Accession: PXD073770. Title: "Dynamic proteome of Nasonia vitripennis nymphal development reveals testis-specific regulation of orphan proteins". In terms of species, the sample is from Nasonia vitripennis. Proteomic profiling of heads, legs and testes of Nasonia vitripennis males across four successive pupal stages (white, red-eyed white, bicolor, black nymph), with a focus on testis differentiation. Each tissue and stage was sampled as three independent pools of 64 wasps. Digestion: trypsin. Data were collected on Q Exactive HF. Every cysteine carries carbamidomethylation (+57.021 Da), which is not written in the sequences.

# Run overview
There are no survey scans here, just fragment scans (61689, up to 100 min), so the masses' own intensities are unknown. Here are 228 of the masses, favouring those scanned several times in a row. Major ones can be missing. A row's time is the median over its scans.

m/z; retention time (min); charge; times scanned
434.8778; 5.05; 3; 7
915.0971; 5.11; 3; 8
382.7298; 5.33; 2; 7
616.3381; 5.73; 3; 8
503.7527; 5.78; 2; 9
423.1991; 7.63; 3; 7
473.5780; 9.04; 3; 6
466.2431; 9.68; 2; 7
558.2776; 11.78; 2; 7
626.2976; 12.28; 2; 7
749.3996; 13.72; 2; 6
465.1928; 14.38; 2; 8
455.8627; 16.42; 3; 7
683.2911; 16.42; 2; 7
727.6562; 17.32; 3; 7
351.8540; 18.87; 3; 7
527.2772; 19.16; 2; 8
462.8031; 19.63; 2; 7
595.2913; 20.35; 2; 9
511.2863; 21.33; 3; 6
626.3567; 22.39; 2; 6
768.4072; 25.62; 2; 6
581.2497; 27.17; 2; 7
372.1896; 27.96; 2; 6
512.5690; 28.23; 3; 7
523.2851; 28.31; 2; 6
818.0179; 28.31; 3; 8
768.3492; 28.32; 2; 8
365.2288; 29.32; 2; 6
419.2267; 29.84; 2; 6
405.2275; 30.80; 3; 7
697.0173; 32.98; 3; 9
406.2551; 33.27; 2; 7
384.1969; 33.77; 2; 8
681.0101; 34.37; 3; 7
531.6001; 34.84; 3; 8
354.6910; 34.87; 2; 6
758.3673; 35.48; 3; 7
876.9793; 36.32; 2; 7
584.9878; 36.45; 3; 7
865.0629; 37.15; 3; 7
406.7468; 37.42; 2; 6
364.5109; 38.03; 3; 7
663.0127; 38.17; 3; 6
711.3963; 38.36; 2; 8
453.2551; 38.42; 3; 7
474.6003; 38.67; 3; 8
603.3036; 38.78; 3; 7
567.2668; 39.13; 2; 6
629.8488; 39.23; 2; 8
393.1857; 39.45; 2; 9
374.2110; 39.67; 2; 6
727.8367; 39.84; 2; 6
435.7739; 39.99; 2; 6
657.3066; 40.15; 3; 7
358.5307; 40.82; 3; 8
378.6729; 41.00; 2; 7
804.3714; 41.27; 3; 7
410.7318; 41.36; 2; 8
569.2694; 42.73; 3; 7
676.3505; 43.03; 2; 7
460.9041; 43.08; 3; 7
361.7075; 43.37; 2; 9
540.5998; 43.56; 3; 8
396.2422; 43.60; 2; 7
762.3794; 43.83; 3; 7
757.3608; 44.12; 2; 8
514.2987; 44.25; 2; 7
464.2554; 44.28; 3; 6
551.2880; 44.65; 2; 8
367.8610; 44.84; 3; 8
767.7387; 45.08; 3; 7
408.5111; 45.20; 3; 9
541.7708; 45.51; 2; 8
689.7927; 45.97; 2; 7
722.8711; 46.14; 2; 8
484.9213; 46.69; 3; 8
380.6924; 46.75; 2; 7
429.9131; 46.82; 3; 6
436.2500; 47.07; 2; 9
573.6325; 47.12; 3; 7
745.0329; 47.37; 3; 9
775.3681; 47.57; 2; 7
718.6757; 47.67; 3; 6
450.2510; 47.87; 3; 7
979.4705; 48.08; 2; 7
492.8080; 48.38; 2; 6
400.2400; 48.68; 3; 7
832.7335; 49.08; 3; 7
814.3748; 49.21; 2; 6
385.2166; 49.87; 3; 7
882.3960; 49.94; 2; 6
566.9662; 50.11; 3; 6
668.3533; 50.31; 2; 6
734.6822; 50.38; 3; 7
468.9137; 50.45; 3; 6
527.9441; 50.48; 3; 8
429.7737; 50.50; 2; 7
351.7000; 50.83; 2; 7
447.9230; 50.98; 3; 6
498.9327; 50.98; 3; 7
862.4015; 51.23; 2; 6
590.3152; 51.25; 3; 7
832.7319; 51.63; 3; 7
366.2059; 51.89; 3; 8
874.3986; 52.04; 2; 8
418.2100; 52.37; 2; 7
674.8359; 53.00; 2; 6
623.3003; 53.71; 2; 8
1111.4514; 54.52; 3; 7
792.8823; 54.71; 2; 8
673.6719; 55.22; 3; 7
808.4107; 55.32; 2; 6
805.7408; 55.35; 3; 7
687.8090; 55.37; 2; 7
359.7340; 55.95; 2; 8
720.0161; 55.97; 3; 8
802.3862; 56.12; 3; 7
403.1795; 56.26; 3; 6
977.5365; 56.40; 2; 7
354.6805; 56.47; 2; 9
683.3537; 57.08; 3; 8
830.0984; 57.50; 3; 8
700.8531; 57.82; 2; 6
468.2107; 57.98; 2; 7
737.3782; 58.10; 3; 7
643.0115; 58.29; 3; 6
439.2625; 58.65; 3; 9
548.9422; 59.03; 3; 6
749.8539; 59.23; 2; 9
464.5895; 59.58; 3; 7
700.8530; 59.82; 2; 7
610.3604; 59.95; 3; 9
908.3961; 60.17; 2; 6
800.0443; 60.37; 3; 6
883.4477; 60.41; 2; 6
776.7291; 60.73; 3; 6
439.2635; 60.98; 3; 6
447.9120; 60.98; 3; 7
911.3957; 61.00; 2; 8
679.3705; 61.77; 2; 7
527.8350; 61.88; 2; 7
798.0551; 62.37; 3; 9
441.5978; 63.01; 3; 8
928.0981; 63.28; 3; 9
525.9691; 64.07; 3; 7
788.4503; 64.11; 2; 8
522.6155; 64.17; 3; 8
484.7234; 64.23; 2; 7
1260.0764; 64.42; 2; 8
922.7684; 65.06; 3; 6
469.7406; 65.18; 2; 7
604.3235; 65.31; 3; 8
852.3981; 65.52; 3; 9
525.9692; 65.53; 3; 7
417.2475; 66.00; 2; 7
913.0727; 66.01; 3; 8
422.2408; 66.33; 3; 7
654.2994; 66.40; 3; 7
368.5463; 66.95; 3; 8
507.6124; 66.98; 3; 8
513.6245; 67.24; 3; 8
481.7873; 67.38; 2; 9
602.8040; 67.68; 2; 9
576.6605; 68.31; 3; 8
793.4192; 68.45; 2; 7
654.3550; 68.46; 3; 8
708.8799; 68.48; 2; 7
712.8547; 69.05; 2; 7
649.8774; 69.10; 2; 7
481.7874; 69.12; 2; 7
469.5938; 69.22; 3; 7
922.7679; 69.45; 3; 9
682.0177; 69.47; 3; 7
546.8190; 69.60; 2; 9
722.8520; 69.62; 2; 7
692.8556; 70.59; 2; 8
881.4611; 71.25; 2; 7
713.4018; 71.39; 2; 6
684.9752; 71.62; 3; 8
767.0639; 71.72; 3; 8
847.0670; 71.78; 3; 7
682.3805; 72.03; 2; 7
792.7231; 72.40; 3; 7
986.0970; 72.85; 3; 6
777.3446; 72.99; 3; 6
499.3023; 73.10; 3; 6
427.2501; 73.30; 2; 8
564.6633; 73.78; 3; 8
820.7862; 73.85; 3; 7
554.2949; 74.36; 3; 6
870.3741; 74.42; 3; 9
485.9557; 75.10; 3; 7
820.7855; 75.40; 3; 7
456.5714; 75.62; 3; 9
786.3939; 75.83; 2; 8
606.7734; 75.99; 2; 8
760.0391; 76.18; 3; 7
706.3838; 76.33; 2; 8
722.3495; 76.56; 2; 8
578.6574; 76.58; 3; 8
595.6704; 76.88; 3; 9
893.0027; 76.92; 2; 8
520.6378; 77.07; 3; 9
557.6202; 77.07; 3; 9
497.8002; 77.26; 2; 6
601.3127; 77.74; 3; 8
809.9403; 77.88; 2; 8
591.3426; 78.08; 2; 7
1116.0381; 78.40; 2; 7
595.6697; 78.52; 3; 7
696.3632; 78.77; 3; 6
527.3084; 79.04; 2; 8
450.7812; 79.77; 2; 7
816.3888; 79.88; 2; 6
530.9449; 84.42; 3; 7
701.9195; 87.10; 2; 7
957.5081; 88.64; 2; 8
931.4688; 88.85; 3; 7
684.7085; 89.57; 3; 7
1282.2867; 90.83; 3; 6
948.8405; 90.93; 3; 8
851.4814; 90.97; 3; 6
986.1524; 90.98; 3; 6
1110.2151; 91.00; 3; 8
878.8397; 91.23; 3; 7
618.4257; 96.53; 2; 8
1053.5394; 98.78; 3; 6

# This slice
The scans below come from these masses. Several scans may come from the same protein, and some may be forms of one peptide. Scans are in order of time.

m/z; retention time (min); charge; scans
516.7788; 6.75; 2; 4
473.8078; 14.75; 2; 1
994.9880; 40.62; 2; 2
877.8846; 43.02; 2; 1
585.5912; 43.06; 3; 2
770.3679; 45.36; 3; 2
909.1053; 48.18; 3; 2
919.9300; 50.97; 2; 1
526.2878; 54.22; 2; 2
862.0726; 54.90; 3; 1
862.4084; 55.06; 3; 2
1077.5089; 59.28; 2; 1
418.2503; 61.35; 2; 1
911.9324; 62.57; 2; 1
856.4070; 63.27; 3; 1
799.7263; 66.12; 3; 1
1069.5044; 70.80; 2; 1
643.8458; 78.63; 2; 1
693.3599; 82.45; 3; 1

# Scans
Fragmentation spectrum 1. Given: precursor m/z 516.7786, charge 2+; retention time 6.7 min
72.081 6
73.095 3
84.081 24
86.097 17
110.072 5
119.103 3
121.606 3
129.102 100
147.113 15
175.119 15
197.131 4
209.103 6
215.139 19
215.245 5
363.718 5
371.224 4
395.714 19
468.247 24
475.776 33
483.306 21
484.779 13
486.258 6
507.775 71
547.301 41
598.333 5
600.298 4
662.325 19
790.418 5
What each peak is: y1+ +R at 175.119, y4+ +PM[Oxidation]K at 547.301, y5+ +D at 662.325, y6+ +K at 790.418, y6++ at 395.714, b3+ +ELK at 371.224, b4+ +D at 486.258, y4-CH4SO+ at 483.306, y5-CH4SO+ at 598.333, b4-H2O+ at 468.247, a2+ at 215.139, precursor-CH4SO++ at 484.779, precursor-H2O++ at 507.775, immonium K-NH3 at 84.081, immonium L/I at 86.097
Plausible peptides:
1. ELKDPM[Oxidation]KR (98%)
Protein: 60S ribosomal protein L27 (100114558, A0A7M7G4V9)

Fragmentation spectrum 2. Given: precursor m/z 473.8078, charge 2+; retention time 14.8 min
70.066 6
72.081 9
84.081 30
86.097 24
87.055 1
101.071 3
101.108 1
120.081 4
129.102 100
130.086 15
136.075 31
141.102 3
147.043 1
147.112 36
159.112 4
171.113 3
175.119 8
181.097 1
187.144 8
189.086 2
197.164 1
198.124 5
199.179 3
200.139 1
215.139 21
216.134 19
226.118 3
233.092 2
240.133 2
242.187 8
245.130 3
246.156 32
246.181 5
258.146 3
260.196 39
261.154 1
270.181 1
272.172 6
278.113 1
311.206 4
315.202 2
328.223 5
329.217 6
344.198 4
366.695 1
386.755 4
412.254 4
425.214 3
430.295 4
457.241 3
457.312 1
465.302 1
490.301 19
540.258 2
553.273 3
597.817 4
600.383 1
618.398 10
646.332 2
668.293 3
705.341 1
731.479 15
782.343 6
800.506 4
What each peak is: y1+ +K at 147.112, y2+ +V at 246.181, y4+ +PF at 490.301, y5+ +K at 618.398, y6+ +I at 731.479, y7++ +K at 430.295, b2+ +SK at 216.134, b3+ +I at 329.217, b4+ +K at 457.312, b7+ +PFV at 800.506, y1-H2O+ at 129.102, y1-NH3+ at 130.086, b2-H2O+ at 198.124, b3-H2O+ at 311.206, int(PFV) at 344.198, immonium P at 70.066, immonium V at 72.081, immonium K-NH3 at 84.081, immonium L/I at 86.097, immonium K at 101.108, immonium F at 120.081
Plausible peptides:
1. SKIKPFVK (99%)
Protein: 60S ribosomal protein L27 (100114558, A0A7M7G4V9)

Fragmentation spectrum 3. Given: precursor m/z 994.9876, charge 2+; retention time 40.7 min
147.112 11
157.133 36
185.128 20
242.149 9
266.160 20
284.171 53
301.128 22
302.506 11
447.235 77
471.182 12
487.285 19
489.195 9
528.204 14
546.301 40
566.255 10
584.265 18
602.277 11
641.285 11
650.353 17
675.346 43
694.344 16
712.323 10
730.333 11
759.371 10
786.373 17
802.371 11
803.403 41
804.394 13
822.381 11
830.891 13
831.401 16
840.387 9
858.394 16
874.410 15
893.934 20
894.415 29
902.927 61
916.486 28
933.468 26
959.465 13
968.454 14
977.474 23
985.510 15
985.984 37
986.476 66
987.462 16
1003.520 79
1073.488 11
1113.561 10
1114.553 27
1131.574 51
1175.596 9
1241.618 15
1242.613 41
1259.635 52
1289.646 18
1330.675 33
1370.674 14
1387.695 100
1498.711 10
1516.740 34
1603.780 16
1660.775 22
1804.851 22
What each peak is: y1+ +K at 147.112, y2+ +H at 284.171, y3+ +Y at 447.235, y4+ +V at 546.301, y5+ +E at 675.346, y6+ +Q at 803.403, y7+ +L at 916.486, y8+ +S at 1003.520, y9+ +Q at 1131.574, y10+ +Q at 1259.635, y11+ +A at 1330.675, y12+ +G at 1387.695, y12++ at 694.344, y13+ +E at 1516.740, y14+ +S at 1603.780, y15+ +G at 1660.775, y15++ at 830.891, y16++ +S at 874.410, y17+ +G at 1804.851, y17++ at 902.927, y18++ +I at 959.465, b2+ +AI at 185.128, b3+ +G at 242.149, b7+ at 602.277, b9+ +GA at 730.333, b10+ +Q at 858.394, b12+ +QS at 1073.488, y2-H2O+ at 266.160, y6-NH3+ at 786.373, y8-H2O+ at 985.510, y9-H2O+ at 1113.561, y9-NH3+ at 1114.553, y10-H2O+ at 1241.618, y10-NH3+ at 1242.613, y12-NH3+ at 1370.674, y13-H2O+ at 1498.711, y15-NH3++ at 822.381, y17-NH3++ at 894.415, b7-H2O+ at 584.265, b8-H2O+ at 641.285, b9-H2O+ at 712.323, b10-H2O+ at 840.387, b11-H2O+ at 968.454, a2+ at 157.133, precursor-H2O++ at 985.984, precursor-NH3++ at 986.476, int(YH) at 301.128
Plausible peptides:
1. AIGSGSEGAQQSLQEVYHK (99%)
Protein: Proteasome subunit alpha type (100114609, A0A7M7QGY6)

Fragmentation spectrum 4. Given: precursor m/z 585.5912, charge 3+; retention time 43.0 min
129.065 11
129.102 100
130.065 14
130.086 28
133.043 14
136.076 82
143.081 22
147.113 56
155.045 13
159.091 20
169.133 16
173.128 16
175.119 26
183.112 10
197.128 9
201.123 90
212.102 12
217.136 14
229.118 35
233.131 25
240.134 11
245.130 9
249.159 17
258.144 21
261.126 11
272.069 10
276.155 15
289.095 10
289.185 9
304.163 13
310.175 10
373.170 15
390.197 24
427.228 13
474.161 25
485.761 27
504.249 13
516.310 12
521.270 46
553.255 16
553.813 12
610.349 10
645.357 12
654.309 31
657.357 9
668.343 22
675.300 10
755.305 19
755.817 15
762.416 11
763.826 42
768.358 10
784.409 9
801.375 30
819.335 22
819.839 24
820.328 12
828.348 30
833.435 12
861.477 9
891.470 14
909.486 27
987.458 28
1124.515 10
What each peak is: y1+ +K at 147.113, y2+ +E at 276.155, y3+ +N at 390.197, y5+ +TY at 654.309, y6+ +F at 801.375, y7+ +W at 987.458, y8+ +H at 1124.515, y11++ +CQN at 763.826, y12++ +E at 828.348, b2+ +VE at 229.118, y1-H2O+ at 129.102, y1-NH3+ at 130.086, y2-H2O+ at 258.144, y3-NH3+ at 373.170, y10-NH3++ at 675.300, y12-NH3++ at 819.839, a2+ at 201.123, int(CQ) at 289.095, immonium C(cam) at 133.043, immonium Y at 136.076, immonium W at 159.091
Plausible peptides:
1. VECQNHWFTYNEK (99%)
Protein: Proteasome subunit alpha type (100114609, A0A7M7QGY6)

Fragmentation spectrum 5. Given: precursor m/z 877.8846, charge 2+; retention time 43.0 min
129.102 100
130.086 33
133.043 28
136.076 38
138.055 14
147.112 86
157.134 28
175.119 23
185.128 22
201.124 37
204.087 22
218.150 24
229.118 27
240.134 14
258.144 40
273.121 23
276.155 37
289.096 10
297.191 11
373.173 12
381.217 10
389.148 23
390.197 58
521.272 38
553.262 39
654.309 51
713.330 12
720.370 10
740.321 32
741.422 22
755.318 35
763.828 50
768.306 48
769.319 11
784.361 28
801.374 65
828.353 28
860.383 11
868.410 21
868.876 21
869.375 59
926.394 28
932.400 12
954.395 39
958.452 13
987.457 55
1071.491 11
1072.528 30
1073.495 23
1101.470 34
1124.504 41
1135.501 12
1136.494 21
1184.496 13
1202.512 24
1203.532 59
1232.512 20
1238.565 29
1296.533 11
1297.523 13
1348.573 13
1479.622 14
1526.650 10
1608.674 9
Same neutral mass as scan 4, at another charge and at about the same time. The peaks in common include scan 4's y2+, y3+, y5+, y6+, y7+, y8+, y11++ and y12++.
What each peak is: y1+ +K at 147.112, y2+ +E at 276.155, y3+ +N at 390.197, y4+ +Y at 553.262, y5+ +T at 654.309, y6+ +F at 801.374, y7+ +W at 987.457, y8+ +H at 1124.504, y9+ +N at 1238.565, y11+ +CQ at 1526.650, y11++ at 763.828, y12++ +E at 828.353, b2+ +VE at 229.118, b3+ +C at 389.148, b6+ +QNH at 768.306, b7+ +W at 954.395, b8+ +F at 1101.470, b9+ +T at 1202.512, b11+ +YN at 1479.622, b11++ at 740.321, b12+ +E at 1608.674, y1-H2O+ at 129.102, y1-NH3+ at 130.086, y2-H2O+ at 258.144, y3-NH3+ at 373.173, y6-NH3+ at 784.361, y11-NH3++ at 755.318, b9-H2O+ at 1184.496, a2+ at 201.124, a7+ at 926.394, precursor-H2O++ at 868.876, precursor-NH3++ at 869.375, int(CQ) at 289.096, immonium C(cam) at 133.043, immonium Y at 136.076
Plausible peptides:
1. VECQNHWFTYNEK (99%)
Protein: Proteasome subunit alpha type (100114609, A0A7M7QGY6)

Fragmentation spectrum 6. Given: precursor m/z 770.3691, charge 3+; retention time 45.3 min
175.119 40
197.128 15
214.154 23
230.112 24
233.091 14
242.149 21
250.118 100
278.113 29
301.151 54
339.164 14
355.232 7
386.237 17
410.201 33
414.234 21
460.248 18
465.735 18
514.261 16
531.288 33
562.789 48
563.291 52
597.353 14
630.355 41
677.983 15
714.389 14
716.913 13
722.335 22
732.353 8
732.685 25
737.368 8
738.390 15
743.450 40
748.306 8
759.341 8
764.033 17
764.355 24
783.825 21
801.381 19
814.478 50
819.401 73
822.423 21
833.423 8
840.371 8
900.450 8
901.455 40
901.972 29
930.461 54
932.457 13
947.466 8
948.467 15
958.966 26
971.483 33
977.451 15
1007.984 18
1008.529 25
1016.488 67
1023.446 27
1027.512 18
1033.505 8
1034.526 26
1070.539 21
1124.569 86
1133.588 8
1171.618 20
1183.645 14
What each peak is: y1+ +R at 175.119, y4+ +GID at 460.248, y5+ +A at 531.288, y6+ +V at 630.355, y8+ +AL at 814.478, y11+ +YGH at 1171.618, y13++ +KQ at 714.389, y15++ +TD at 822.423, y17++ +GT at 901.455, y18++ +D at 958.966, y19++ +D at 1016.488, y20+++ +Y at 732.353, b2+ +NY at 278.113, b13++ at 748.306, b14++ +A at 783.825, b15++ +L at 840.371, y5-NH3+ at 514.261, y19-NH3++ at 1007.984, a2+ at 250.118, precursor-H2O+++ at 764.355, int(AGI) at 242.149, int(ALVA) at 355.232
Plausible peptides:
1. NYDDGTTDKQYGHALVAGIDR (90%)
Protein: 60S ribosomal protein L27 (100114558, A0A7M7G4V9)
Probable second peptide in the scan: EQVLVAVQNEPSAR [z=2] - y7+ at 801.381, y8+ at 900.450, y9+ at 971.483, y11+ at 1183.645

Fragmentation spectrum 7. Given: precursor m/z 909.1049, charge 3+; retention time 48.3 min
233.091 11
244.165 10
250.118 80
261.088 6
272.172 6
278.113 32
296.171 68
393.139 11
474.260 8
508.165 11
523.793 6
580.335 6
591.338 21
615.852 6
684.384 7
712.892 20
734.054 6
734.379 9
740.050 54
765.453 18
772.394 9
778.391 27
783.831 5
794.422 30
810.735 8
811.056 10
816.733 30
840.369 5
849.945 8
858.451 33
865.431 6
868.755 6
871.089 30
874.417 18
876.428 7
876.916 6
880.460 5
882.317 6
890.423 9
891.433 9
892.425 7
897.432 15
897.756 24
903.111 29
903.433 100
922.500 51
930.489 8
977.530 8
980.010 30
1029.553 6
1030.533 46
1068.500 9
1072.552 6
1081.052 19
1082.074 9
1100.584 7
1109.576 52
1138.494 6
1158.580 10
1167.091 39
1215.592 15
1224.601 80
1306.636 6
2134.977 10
Relative to scan 6, this peptide measures about 416.21 Da heavier. The peaks in common include scan 6's b2+, b14++ and b15++. Moved by the same mass, divided by the ion's charge: that scan's y1+ to 591.338 (y4+ here), y13++ to 922.500 (y16++ here), y15++ to 1030.533 (y18++ here), y17++ to 1109.576 (y20++ here), y18++ to 1167.091 (y21++ here).
What each peak is: y2+ +PR at 272.172, y4+ +RY at 591.338, y4++ at 296.171, y8++ at 474.260, y9++ +V at 523.793, y10++ +L at 580.335, y11++ +A at 615.852, y12++ +H at 684.384, y13++ +G at 712.892, y14++ +Y at 794.422, y15++ +Q at 858.451, y16++ +K at 922.500, y17++ +D at 980.010, y18++ +T at 1030.533, y19++ +T at 1081.052, y20++ +G at 1109.576, y21++ +D at 1167.091, y21+++ at 778.391, y22++ +D at 1224.601, y22+++ at 816.733, y23+++ +Y at 871.089, b2+ +NY at 278.113, b3+ +D at 393.139, b4+ +D at 508.165, b8+ at 882.317, b14++ at 783.831, b15++ +L at 840.369, b20+ at 2134.977, y8-NH3+ at 930.489, y9-NH3+ at 1029.553, y15-NH3++ at 849.945, y19-NH3++ at 1072.552, y20-H2O++ at 1100.584, y21-NH3++ at 1158.580, y22-H2O++ at 1215.592, b2-NH3+ at 261.088, a2+ at 250.118, precursor-H2O+++ at 903.111, precursor-NH3+++ at 903.433
Plausible peptides:
1. NYDDGTTDKQYGHALVAGIDRYPR (99%)
Protein: 60S ribosomal protein L27 (100114558, A0A7M7G4V9)

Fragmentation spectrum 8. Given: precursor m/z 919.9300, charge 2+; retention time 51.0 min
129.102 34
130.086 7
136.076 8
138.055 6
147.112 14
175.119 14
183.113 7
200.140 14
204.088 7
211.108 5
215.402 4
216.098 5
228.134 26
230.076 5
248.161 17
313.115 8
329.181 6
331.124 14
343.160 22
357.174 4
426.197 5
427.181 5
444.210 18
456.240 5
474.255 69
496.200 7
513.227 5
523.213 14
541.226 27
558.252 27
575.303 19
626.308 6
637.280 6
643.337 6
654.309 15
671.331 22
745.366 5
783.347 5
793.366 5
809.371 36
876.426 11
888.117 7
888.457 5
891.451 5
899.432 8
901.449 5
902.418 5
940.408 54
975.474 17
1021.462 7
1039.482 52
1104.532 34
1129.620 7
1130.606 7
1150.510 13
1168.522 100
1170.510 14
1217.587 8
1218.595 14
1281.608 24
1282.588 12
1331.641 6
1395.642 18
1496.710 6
What each peak is: y1+ +K at 147.112, y2+ +T at 248.161, y4+ +PE at 474.255, y5+ +T at 575.303, y7+ +SM[Oxidation] at 809.371, y8+ +M at 940.408, y9+ +V at 1039.482, y10+ +E at 1168.522, y11+ +I at 1281.608, y12+ +N at 1395.642, y13+ +T at 1496.710, b2+ +LN at 228.134, b3+ +D at 343.160, b4+ +T at 444.210, b5+ +N at 558.252, b6+ +I at 671.331, y1-H2O+ at 129.102, y1-NH3+ at 130.086, y4-H2O+ at 456.240, y9-CH4SO+ at 975.474, y9-H2O+ at 1021.462, y10-H2O+ at 1150.510, b2-NH3+ at 211.108, b4-H2O+ at 426.197, b4-NH3+ at 427.181, b5-NH3+ at 541.226, b6-NH3+ at 654.309, b7-NH3+ at 783.347, a2+ at 200.140, a6+ at 643.337, int(TN) at 216.098, int(ND) at 230.076, int(NDT-H2O) at 313.115, int(TNI) at 329.181, int(NDT) at 331.124, int(NIE) at 357.174
Plausible peptides:
1. LNDTNIEVMSM[Oxidation]TPETK (90%)
2. LNDTNIEVM[Oxidation]SMTPETK (5%)
These differ only in where the modification sits.
Protein: Proteasome subunit alpha type (100114609, A0A7M7QGY6)

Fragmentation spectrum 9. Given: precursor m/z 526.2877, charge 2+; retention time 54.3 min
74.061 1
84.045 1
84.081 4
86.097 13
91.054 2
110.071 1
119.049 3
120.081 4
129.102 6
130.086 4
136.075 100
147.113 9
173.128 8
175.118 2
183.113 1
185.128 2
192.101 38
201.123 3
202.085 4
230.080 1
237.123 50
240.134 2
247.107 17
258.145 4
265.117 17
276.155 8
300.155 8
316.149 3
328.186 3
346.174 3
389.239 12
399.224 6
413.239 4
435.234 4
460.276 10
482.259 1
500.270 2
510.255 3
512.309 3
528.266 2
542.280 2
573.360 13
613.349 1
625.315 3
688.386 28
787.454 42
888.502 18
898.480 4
What each peak is: y1+ +K at 147.113, y2+ +E at 276.155, y3+ +L at 389.239, y4+ +A at 460.276, y5+ +L at 573.360, y6+ +D at 688.386, y7+ +V at 787.454, y8+ +T at 888.502, b2+ +YT at 265.117, y1-H2O+ at 129.102, y1-NH3+ at 130.086, y2-H2O+ at 258.145, b2-H2O+ at 247.107, b3-H2O+ at 346.174, a2+ at 237.123, int(TV-CO) at 173.128, int(TV-H2O) at 183.113, int(LA) at 185.128, int(TV) at 201.123, int(DLA) at 300.155, int(TVD) at 316.149, int(VDL) at 328.186, int(VDLA) at 399.224, int(DLAL) at 413.239, immonium T at 74.061, immonium E-H2O at 84.045, immonium K-NH3 at 84.081, immonium L/I at 86.097, immonium Y at 136.075
Plausible peptides:
1. YTVDLALEK (99%)
Protein: 60S ribosomal protein L27 (100114558, A0A7M7G4V9)

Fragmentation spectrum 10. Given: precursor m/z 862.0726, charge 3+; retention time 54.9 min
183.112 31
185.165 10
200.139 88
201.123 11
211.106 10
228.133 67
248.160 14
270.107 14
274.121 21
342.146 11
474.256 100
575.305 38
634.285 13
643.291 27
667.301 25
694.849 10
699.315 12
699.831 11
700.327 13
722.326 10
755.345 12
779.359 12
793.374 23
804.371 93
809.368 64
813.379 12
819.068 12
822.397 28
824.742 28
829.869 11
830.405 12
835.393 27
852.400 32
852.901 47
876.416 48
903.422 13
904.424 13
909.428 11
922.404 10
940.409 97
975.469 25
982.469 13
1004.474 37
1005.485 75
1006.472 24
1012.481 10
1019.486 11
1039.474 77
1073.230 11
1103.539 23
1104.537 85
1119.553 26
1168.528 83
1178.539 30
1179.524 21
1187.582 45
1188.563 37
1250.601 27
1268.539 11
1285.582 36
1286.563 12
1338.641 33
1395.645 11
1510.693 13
What each peak is: y2+ +TK at 248.160, y4+ +PE at 474.256, y5+ +T at 575.305, y6+ +M[Oxidation] at 722.326, y7+ +S at 809.368, y8+ +M at 940.409, y9+ +V at 1039.474, y10+ +E at 1168.528, y12+ +NI at 1395.645, y20++ at 1178.539, b2+ +QV at 228.133, b10+ at 1188.563, b14++ at 822.397, y8-CH4SO+ at 876.416, y8-H2O+ at 922.404, y17-NH3++ at 975.469, b2-NH3+ at 211.106, b3-NH3+ at 342.146, b11-NH3+ at 1285.582, b11-NH3++ at 643.291, b12-NH3++ at 699.831, a2+ at 200.139, b12-NH3++ M+1 at 700.327
Plausible peptides:
1. QVMEEKLNDTNIEVMSM[Oxidation]TPETK as its M+1 isotope (75%)
2. QVMEEKLNDTNIEVM[Oxidation]SMTPETK as its M+1 isotope (15%)
These differ only in where the modification sits.
Protein: Proteasome subunit alpha type (100114609, A0A7M7QGY6)

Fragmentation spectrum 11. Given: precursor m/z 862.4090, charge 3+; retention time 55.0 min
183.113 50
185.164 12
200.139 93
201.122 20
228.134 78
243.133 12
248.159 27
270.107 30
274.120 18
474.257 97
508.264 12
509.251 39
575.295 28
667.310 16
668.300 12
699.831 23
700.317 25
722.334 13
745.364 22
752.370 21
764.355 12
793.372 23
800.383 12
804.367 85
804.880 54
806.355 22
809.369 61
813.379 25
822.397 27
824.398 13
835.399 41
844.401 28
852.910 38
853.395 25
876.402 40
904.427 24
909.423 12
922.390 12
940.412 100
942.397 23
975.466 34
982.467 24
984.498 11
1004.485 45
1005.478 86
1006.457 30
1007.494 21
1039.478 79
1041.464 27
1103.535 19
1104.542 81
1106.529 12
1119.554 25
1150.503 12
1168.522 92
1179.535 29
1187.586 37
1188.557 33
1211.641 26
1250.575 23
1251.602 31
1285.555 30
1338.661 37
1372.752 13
What each peak is: y2+ +TK at 248.159, y4+ +PE at 474.257, y5+ +T at 575.295, y6+ +M[Oxidation] at 722.334, y7+ +S at 809.369, y8+ +M at 940.412, y9+ +V at 1039.478, y10+ +E at 1168.522, y14++ at 806.355, b2+ +QV at 228.134, b6+ at 745.364, b10+ at 1188.557, b14++ at 822.397, y8-H2O+ at 922.390, y10-H2O+ at 1150.503, y17-NH3++ at 975.466, b11-NH3+ at 1285.555, b12-NH3++ at 699.831, b13-NH3++ at 764.355, a2+ at 200.139, int(IE) at 243.133
Plausible peptides:
1. QVMEEKLNDTNIEVMSM[Oxidation]TPETK as its M+2 isotope (95%)
Protein: Proteasome subunit alpha type (100114609, A0A7M7QGY6)

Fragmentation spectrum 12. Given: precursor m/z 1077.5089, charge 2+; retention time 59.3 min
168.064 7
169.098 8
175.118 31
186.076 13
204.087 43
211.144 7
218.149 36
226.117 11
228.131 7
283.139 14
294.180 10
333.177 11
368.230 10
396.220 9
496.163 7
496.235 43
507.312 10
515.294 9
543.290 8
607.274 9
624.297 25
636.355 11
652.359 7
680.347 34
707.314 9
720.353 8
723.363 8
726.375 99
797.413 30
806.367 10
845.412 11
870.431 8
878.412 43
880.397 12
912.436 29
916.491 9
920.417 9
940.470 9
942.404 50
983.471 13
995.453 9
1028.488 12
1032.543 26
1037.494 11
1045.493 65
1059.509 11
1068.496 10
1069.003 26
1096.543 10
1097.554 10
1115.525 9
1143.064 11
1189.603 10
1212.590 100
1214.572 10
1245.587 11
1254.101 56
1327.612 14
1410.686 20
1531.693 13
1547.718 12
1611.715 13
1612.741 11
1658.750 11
What each peak is: y2+ +AK at 218.149, y3+ +D at 333.177, y4+ +Y at 496.235, y5+ +Q at 624.297, y6+ +V at 723.363, y7+ +F at 870.431, y9+ +GT at 1028.488, y10+ +S at 1115.525, y11+ +P at 1212.590, y12+ +D at 1327.612, y14+ +HM[Oxidation] at 1611.715, y14++ at 806.367, b3+ +GPQ at 283.139, b4+ +L at 396.220, b5+ +F at 543.290, b6+ +H at 680.347, b8+ +M[Oxidation]D at 942.404, b15+ at 1658.750, y5-NH3+ at 607.274, b8-CH4SO+ at 878.412, b13-H2O++ at 707.314, b18-H2O++ at 995.453, a4+ at 368.230, a5+ at 515.294, precursor-CH4SO++ at 1045.493, precursor-H2O++ at 1068.496, precursor-NH3++ at 1069.003
Plausible peptides:
1. GPQLFHM[Oxidation]DPSGTFVQYDAK (90%)
Protein: Proteasome subunit alpha type (100114609, A0A7M7QGY6)

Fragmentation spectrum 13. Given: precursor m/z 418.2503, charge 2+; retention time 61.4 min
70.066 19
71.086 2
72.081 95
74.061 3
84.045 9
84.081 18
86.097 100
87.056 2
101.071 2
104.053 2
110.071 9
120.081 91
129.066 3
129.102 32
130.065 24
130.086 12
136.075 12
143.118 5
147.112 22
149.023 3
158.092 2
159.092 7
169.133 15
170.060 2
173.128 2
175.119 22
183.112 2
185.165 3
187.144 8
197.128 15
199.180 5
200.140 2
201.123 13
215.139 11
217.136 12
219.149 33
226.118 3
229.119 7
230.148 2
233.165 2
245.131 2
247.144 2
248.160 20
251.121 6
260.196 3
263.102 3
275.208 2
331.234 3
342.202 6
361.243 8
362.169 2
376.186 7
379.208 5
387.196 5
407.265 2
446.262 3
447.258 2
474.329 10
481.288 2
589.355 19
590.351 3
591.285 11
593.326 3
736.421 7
What each peak is: y1+ +K at 147.112, y2+ +T at 248.160, y3+ +L at 361.243, y4+ +L at 474.329, y5+ +D at 589.355, y6+ +F at 736.421, b2+ +VF at 247.144, b3+ +D at 362.169, y1-H2O+ at 129.102, y1-NH3+ at 130.086, y2-H2O+ at 230.148, a2+ at 219.149, int(LT-CO) at 187.144, int(LT-H2O) at 197.128, int(DL-CO) at 201.123, int(LT) at 215.139, int(DL) at 229.119, int(FD) at 263.102, int(DLL) at 342.202, int(FDL) at 376.186, immonium V at 72.081, immonium T at 74.061, immonium K-NH3 at 84.081, immonium L/I at 86.097, immonium F at 120.081
Plausible peptides:
1. VFDLLTK (99%)
Protein: Amine oxidase domain-containing protein (A0A7M7QIV6)

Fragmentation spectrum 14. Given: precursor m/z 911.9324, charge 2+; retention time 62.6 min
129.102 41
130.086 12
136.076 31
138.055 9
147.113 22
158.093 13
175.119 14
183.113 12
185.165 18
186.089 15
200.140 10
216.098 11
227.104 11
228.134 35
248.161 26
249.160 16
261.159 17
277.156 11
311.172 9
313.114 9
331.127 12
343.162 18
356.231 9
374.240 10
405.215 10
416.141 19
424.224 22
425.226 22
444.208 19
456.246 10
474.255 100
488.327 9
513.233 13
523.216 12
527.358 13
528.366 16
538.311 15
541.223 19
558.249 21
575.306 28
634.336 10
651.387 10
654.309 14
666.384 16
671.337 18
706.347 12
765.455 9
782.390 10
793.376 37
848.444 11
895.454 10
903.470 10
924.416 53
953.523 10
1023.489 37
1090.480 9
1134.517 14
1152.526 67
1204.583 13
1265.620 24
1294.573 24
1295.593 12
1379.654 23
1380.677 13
Relative to scan 8, the neutral mass is about 16.00 Da lighter. The peaks in common include scan 8's b3+, b4+, b5+, b6+, y1+, y2+, y4+ and y5+. Shifted by that mass: scan 8's y7+ to 793.376, y8+ to 924.416, y9+ to 1023.489, y10+ to 1152.526, y11+ to 1265.620.
What each peak is: y1+ +K at 147.113, y2+ +T at 248.161, y4+ +PE at 474.255, y5+ +T at 575.306, y6+ +M at 706.347, y7+ +S at 793.376, y8+ +M at 924.416, y9+ +V at 1023.489, y10+ +E at 1152.526, y11+ +I at 1265.620, y12+ +N at 1379.654, b2+ +LN at 228.134, b3+ +D at 343.162, b4+ +T at 444.208, b5+ +N at 558.249, b6+ +I at 671.337, y1-H2O+ at 129.102, y1-NH3+ at 130.086, y4-H2O+ at 456.246, y10-H2O+ at 1134.517, b5-NH3+ at 541.223, b6-NH3+ at 654.309, a2+ at 200.140, int(TN) at 216.098, int(PE) at 227.104, int(NDT-H2O) at 313.114, int(NDT) at 331.127
Plausible peptides:
1. LNDTNIEVMSMTPETK (99%)
Protein: Proteasome subunit alpha type (100114609, A0A7M7QGY6)

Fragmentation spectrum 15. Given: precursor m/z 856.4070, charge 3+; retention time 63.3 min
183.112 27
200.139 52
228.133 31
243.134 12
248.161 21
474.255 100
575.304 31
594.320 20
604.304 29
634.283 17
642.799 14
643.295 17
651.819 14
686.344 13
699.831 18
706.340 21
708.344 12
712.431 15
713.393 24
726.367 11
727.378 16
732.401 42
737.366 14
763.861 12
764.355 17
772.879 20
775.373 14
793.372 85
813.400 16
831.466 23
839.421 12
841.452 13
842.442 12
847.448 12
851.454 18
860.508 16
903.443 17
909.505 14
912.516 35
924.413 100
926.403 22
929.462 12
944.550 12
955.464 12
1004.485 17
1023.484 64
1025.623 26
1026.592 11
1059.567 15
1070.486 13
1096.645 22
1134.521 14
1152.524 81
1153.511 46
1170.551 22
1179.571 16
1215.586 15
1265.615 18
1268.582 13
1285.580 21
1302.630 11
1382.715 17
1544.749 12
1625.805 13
Against scan 14, this peptide measures about 744.35 Da heavier. Recurring here: scan 14's y4+, y5+, y6+, y7+, y8+, y9+, y10+ and y11+.
What each peak is: y2+ +TK at 248.161, y4+ +PE at 474.255, y5+ +T at 575.304, y6+ +M at 706.340, y7+ +S at 793.372, y8+ +M at 924.413, y9+ +V at 1023.484, y10+ +E at 1152.524, y11+ +I at 1265.615, y20++ at 1170.551, b2+ +QV at 228.133, b12++ at 708.344, b13+ +E at 1544.749, b13++ at 772.879, y7-H2O+ at 775.373, y10-H2O+ at 1134.521, b8-NH3+ at 955.464, b9-NH3+ at 1070.486, b11-NH3+ at 1285.580, b11-H2O++ at 642.799, b11-NH3++ at 643.295, b12-NH3++ at 699.831, b13-H2O++ at 763.861, b13-NH3++ at 764.355, b14-H2O+ at 1625.805, b14-H2O++ at 813.400, a2+ at 200.139, int(IE) at 243.134
Plausible peptides:
1. QVMEEKLNDTNIEVMSMTPETK (90%)
Protein: Proteasome subunit alpha type (100114609, A0A7M7QGY6)

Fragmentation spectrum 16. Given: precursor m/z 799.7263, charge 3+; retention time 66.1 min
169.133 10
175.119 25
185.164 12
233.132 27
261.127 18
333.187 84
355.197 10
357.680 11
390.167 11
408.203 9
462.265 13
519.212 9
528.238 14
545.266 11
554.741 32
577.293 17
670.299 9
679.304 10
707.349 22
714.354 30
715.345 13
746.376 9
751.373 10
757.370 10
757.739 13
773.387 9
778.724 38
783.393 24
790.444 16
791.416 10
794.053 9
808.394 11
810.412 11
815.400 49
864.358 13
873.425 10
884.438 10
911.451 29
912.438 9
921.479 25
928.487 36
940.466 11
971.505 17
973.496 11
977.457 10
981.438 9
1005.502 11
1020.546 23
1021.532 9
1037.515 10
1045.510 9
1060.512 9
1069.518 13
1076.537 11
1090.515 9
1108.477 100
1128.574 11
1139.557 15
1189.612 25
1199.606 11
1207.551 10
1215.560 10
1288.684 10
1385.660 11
What each peak is: nothing assigned
Plausible peptides: unknown

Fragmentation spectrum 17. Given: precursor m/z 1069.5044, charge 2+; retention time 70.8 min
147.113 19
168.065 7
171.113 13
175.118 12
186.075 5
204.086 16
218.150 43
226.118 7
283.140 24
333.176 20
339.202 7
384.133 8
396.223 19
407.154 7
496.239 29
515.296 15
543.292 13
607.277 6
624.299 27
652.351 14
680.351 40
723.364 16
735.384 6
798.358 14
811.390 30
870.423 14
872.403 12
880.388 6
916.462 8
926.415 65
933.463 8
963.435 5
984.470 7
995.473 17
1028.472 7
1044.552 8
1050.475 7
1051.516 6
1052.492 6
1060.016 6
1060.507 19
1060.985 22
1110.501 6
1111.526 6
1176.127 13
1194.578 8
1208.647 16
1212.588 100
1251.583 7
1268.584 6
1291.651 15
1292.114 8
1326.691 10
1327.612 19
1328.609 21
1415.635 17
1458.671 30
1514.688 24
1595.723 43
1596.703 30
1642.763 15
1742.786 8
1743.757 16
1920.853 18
Compared with scan 12, this peptide measures about 16.01 Da lighter. Recurring here: that scan's b6+, y2+, y3+, y4+, y5+, y6+, y11+ and y12+. Shifted by that mass, divided by the ion's charge: scan 12's b8+ to 926.415, b15+ to 1642.763, y14+ to 1595.723, y14++ to 798.358.
What each peak is: y1+ +K at 147.113, y2+ +A at 218.150, y3+ +D at 333.176, y4+ +Y at 496.239, y5+ +Q at 624.299, y6+ +V at 723.364, y11+ at 1212.588, y12+ +D at 1327.612, y14+ +HM at 1595.723, y14++ at 798.358, y15+ +F at 1742.786, b3+ +GPQ at 283.140, b4+ +L at 396.223, b5+ +F at 543.292, b6+ +H at 680.351, b7+ +M at 811.390, b8+ +D at 926.415, b10+ +PS at 1110.501, b13+ +GTF at 1415.635, b15+ +VQ at 1642.763, b17+ +YD at 1920.853, y5-NH3+ at 607.277, y11-H2O+ at 1194.578, a5+ at 515.296, a6+ at 652.351, precursor-H2O++ at 1060.507, precursor-NH3++ at 1060.985, int(PQ) at 226.118, int(PQL) at 339.202, int(HMD) at 384.133, int(QYD) at 407.154, y12+ M+1 at 1328.609
Plausible peptides:
1. GPQLFHMDPSGTFVQYDAK (99%)
Protein: Proteasome subunit alpha type (100114609, A0A7M7QGY6)

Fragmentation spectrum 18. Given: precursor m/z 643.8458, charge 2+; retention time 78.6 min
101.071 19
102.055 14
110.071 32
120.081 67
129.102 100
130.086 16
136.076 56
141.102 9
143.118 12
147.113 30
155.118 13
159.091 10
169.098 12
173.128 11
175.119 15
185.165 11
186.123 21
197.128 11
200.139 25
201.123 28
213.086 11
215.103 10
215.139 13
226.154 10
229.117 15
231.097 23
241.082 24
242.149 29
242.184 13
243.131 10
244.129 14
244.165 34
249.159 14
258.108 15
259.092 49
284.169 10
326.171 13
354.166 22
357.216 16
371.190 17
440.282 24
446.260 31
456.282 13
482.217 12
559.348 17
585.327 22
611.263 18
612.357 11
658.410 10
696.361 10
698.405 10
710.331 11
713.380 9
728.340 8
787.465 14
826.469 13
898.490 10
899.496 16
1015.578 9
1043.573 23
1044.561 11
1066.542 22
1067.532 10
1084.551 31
What each peak is: y4+ at 446.260, y5+ +I at 559.348, y6+ +V at 658.410, y7+ +E at 787.465, b2+ +EE at 259.092, b6+ at 728.340, b9+ +IKD at 1084.551, y8-NH3+ at 898.490, b2-H2O+ at 241.082, b3-H2O+ at 354.166, b4-H2O+ at 482.217, b5-H2O+ at 611.263, b6-H2O+ at 710.331, b9-H2O+ at 1066.542, b9-NH3+ at 1067.532, a1+ at 102.055, a2+ at 231.097, int(ELQ) at 371.190, int(VIKD) at 456.282, immonium Q at 101.071
Plausible peptides:
1. EELQEVIKDIA (99%)
Protein: Proteasome subunit alpha type (100114609, A0A7M7QGY6)

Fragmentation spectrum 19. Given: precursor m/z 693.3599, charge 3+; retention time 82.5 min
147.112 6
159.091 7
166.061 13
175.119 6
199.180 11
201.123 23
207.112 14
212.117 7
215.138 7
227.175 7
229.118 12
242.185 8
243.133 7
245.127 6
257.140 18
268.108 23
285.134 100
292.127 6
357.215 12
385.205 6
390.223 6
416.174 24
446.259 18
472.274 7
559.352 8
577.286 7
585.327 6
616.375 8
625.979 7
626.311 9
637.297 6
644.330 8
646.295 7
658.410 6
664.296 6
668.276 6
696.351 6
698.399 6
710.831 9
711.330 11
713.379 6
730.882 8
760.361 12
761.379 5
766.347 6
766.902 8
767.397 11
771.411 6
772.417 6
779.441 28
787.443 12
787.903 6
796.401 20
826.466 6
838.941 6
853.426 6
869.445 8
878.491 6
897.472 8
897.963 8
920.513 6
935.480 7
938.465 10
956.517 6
What each peak is: y4+ at 446.259, y6+ +VI at 658.410, y15++ at 897.472, y16+++ +H at 644.330, b2+ +FH at 285.134, b3+ +M at 416.174, b11++ at 710.831, b12++ +V at 760.361, b15++ +IKD at 938.465, b10-H2O++ at 637.297, a2+ at 257.140, int(IKD) at 357.215, b11++ M+1 at 711.330
Plausible peptides:
1. FHMFTKEELQEVIKDIA (99%)
Protein: Proteasome subunit alpha type (100114609, A0A7M7QGY6)

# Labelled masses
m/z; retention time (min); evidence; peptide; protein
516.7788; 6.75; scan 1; ELKDPM[Oxidation]KR; 60S ribosomal protein L27 (A0A7M7G4V9)
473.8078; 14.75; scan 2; SKIKPFVK; 60S ribosomal protein L27 (A0A7M7G4V9)
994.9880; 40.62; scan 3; AIGSGSEGAQQSLQEVYHK; Proteasome subunit alpha type (A0A7M7QGY6)
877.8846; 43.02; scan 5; VECQNHWFTYNEK; Proteasome subunit alpha type (A0A7M7QGY6)
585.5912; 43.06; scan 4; VECQNHWFTYNEK; Proteasome subunit alpha type (A0A7M7QGY6)
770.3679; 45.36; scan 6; NYDDGTTDKQYGHALVAGIDR; 60S ribosomal protein L27 (A0A7M7G4V9)
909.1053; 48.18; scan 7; NYDDGTTDKQYGHALVAGIDRYPR; 60S ribosomal protein L27 (A0A7M7G4V9)
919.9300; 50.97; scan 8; LNDTNIEVMSM[Oxidation]TPETK (site uncertain); Proteasome subunit alpha type (A0A7M7QGY6)
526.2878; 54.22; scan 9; YTVDLALEK; 60S ribosomal protein L27 (A0A7M7G4V9)
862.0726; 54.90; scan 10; QVMEEKLNDTNIEVMSM[Oxidation]TPETK as its M+1 isotope (site uncertain); Proteasome subunit alpha type (A0A7M7QGY6)
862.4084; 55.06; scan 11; QVMEEKLNDTNIEVMSM[Oxidation]TPETK as its M+2 isotope; Proteasome subunit alpha type (A0A7M7QGY6)
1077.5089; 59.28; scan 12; GPQLFHM[Oxidation]DPSGTFVQYDAK; Proteasome subunit alpha type (A0A7M7QGY6)
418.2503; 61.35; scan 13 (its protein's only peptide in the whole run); VFDLLTK; Amine oxidase domain-containing protein (A0A7M7QIV6) (rests on one peptide)
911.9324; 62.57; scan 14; LNDTNIEVMSMTPETK; Proteasome subunit alpha type (A0A7M7QGY6)
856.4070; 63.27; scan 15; QVMEEKLNDTNIEVMSMTPETK; Proteasome subunit alpha type (A0A7M7QGY6)
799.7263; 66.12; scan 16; unlabelled; -
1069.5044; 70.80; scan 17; GPQLFHMDPSGTFVQYDAK; Proteasome subunit alpha type (A0A7M7QGY6)
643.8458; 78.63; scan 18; EELQEVIKDIA; Proteasome subunit alpha type (A0A7M7QGY6)
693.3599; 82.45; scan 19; FHMFTKEELQEVIKDIA; Proteasome subunit alpha type (A0A7M7QGY6)

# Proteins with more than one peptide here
- Scans 1, 2, 6, 7 and 9: 5 peptides of 60S ribosomal protein L27 (100114558, A0A7M7G4V9). These scans cover residues 28-51, 66-73, 85-93 and 98-105 of its 134 residues.
- Scans 3, 4, 5, 8, 10, 11, 12, 14, 15, 17, 18 and 19: 7 peptides of Proteasome subunit alpha type (100114609, A0A7M7QGY6). These scans cover residues 94-106, 150-187 and 204-242 of its 242 residues.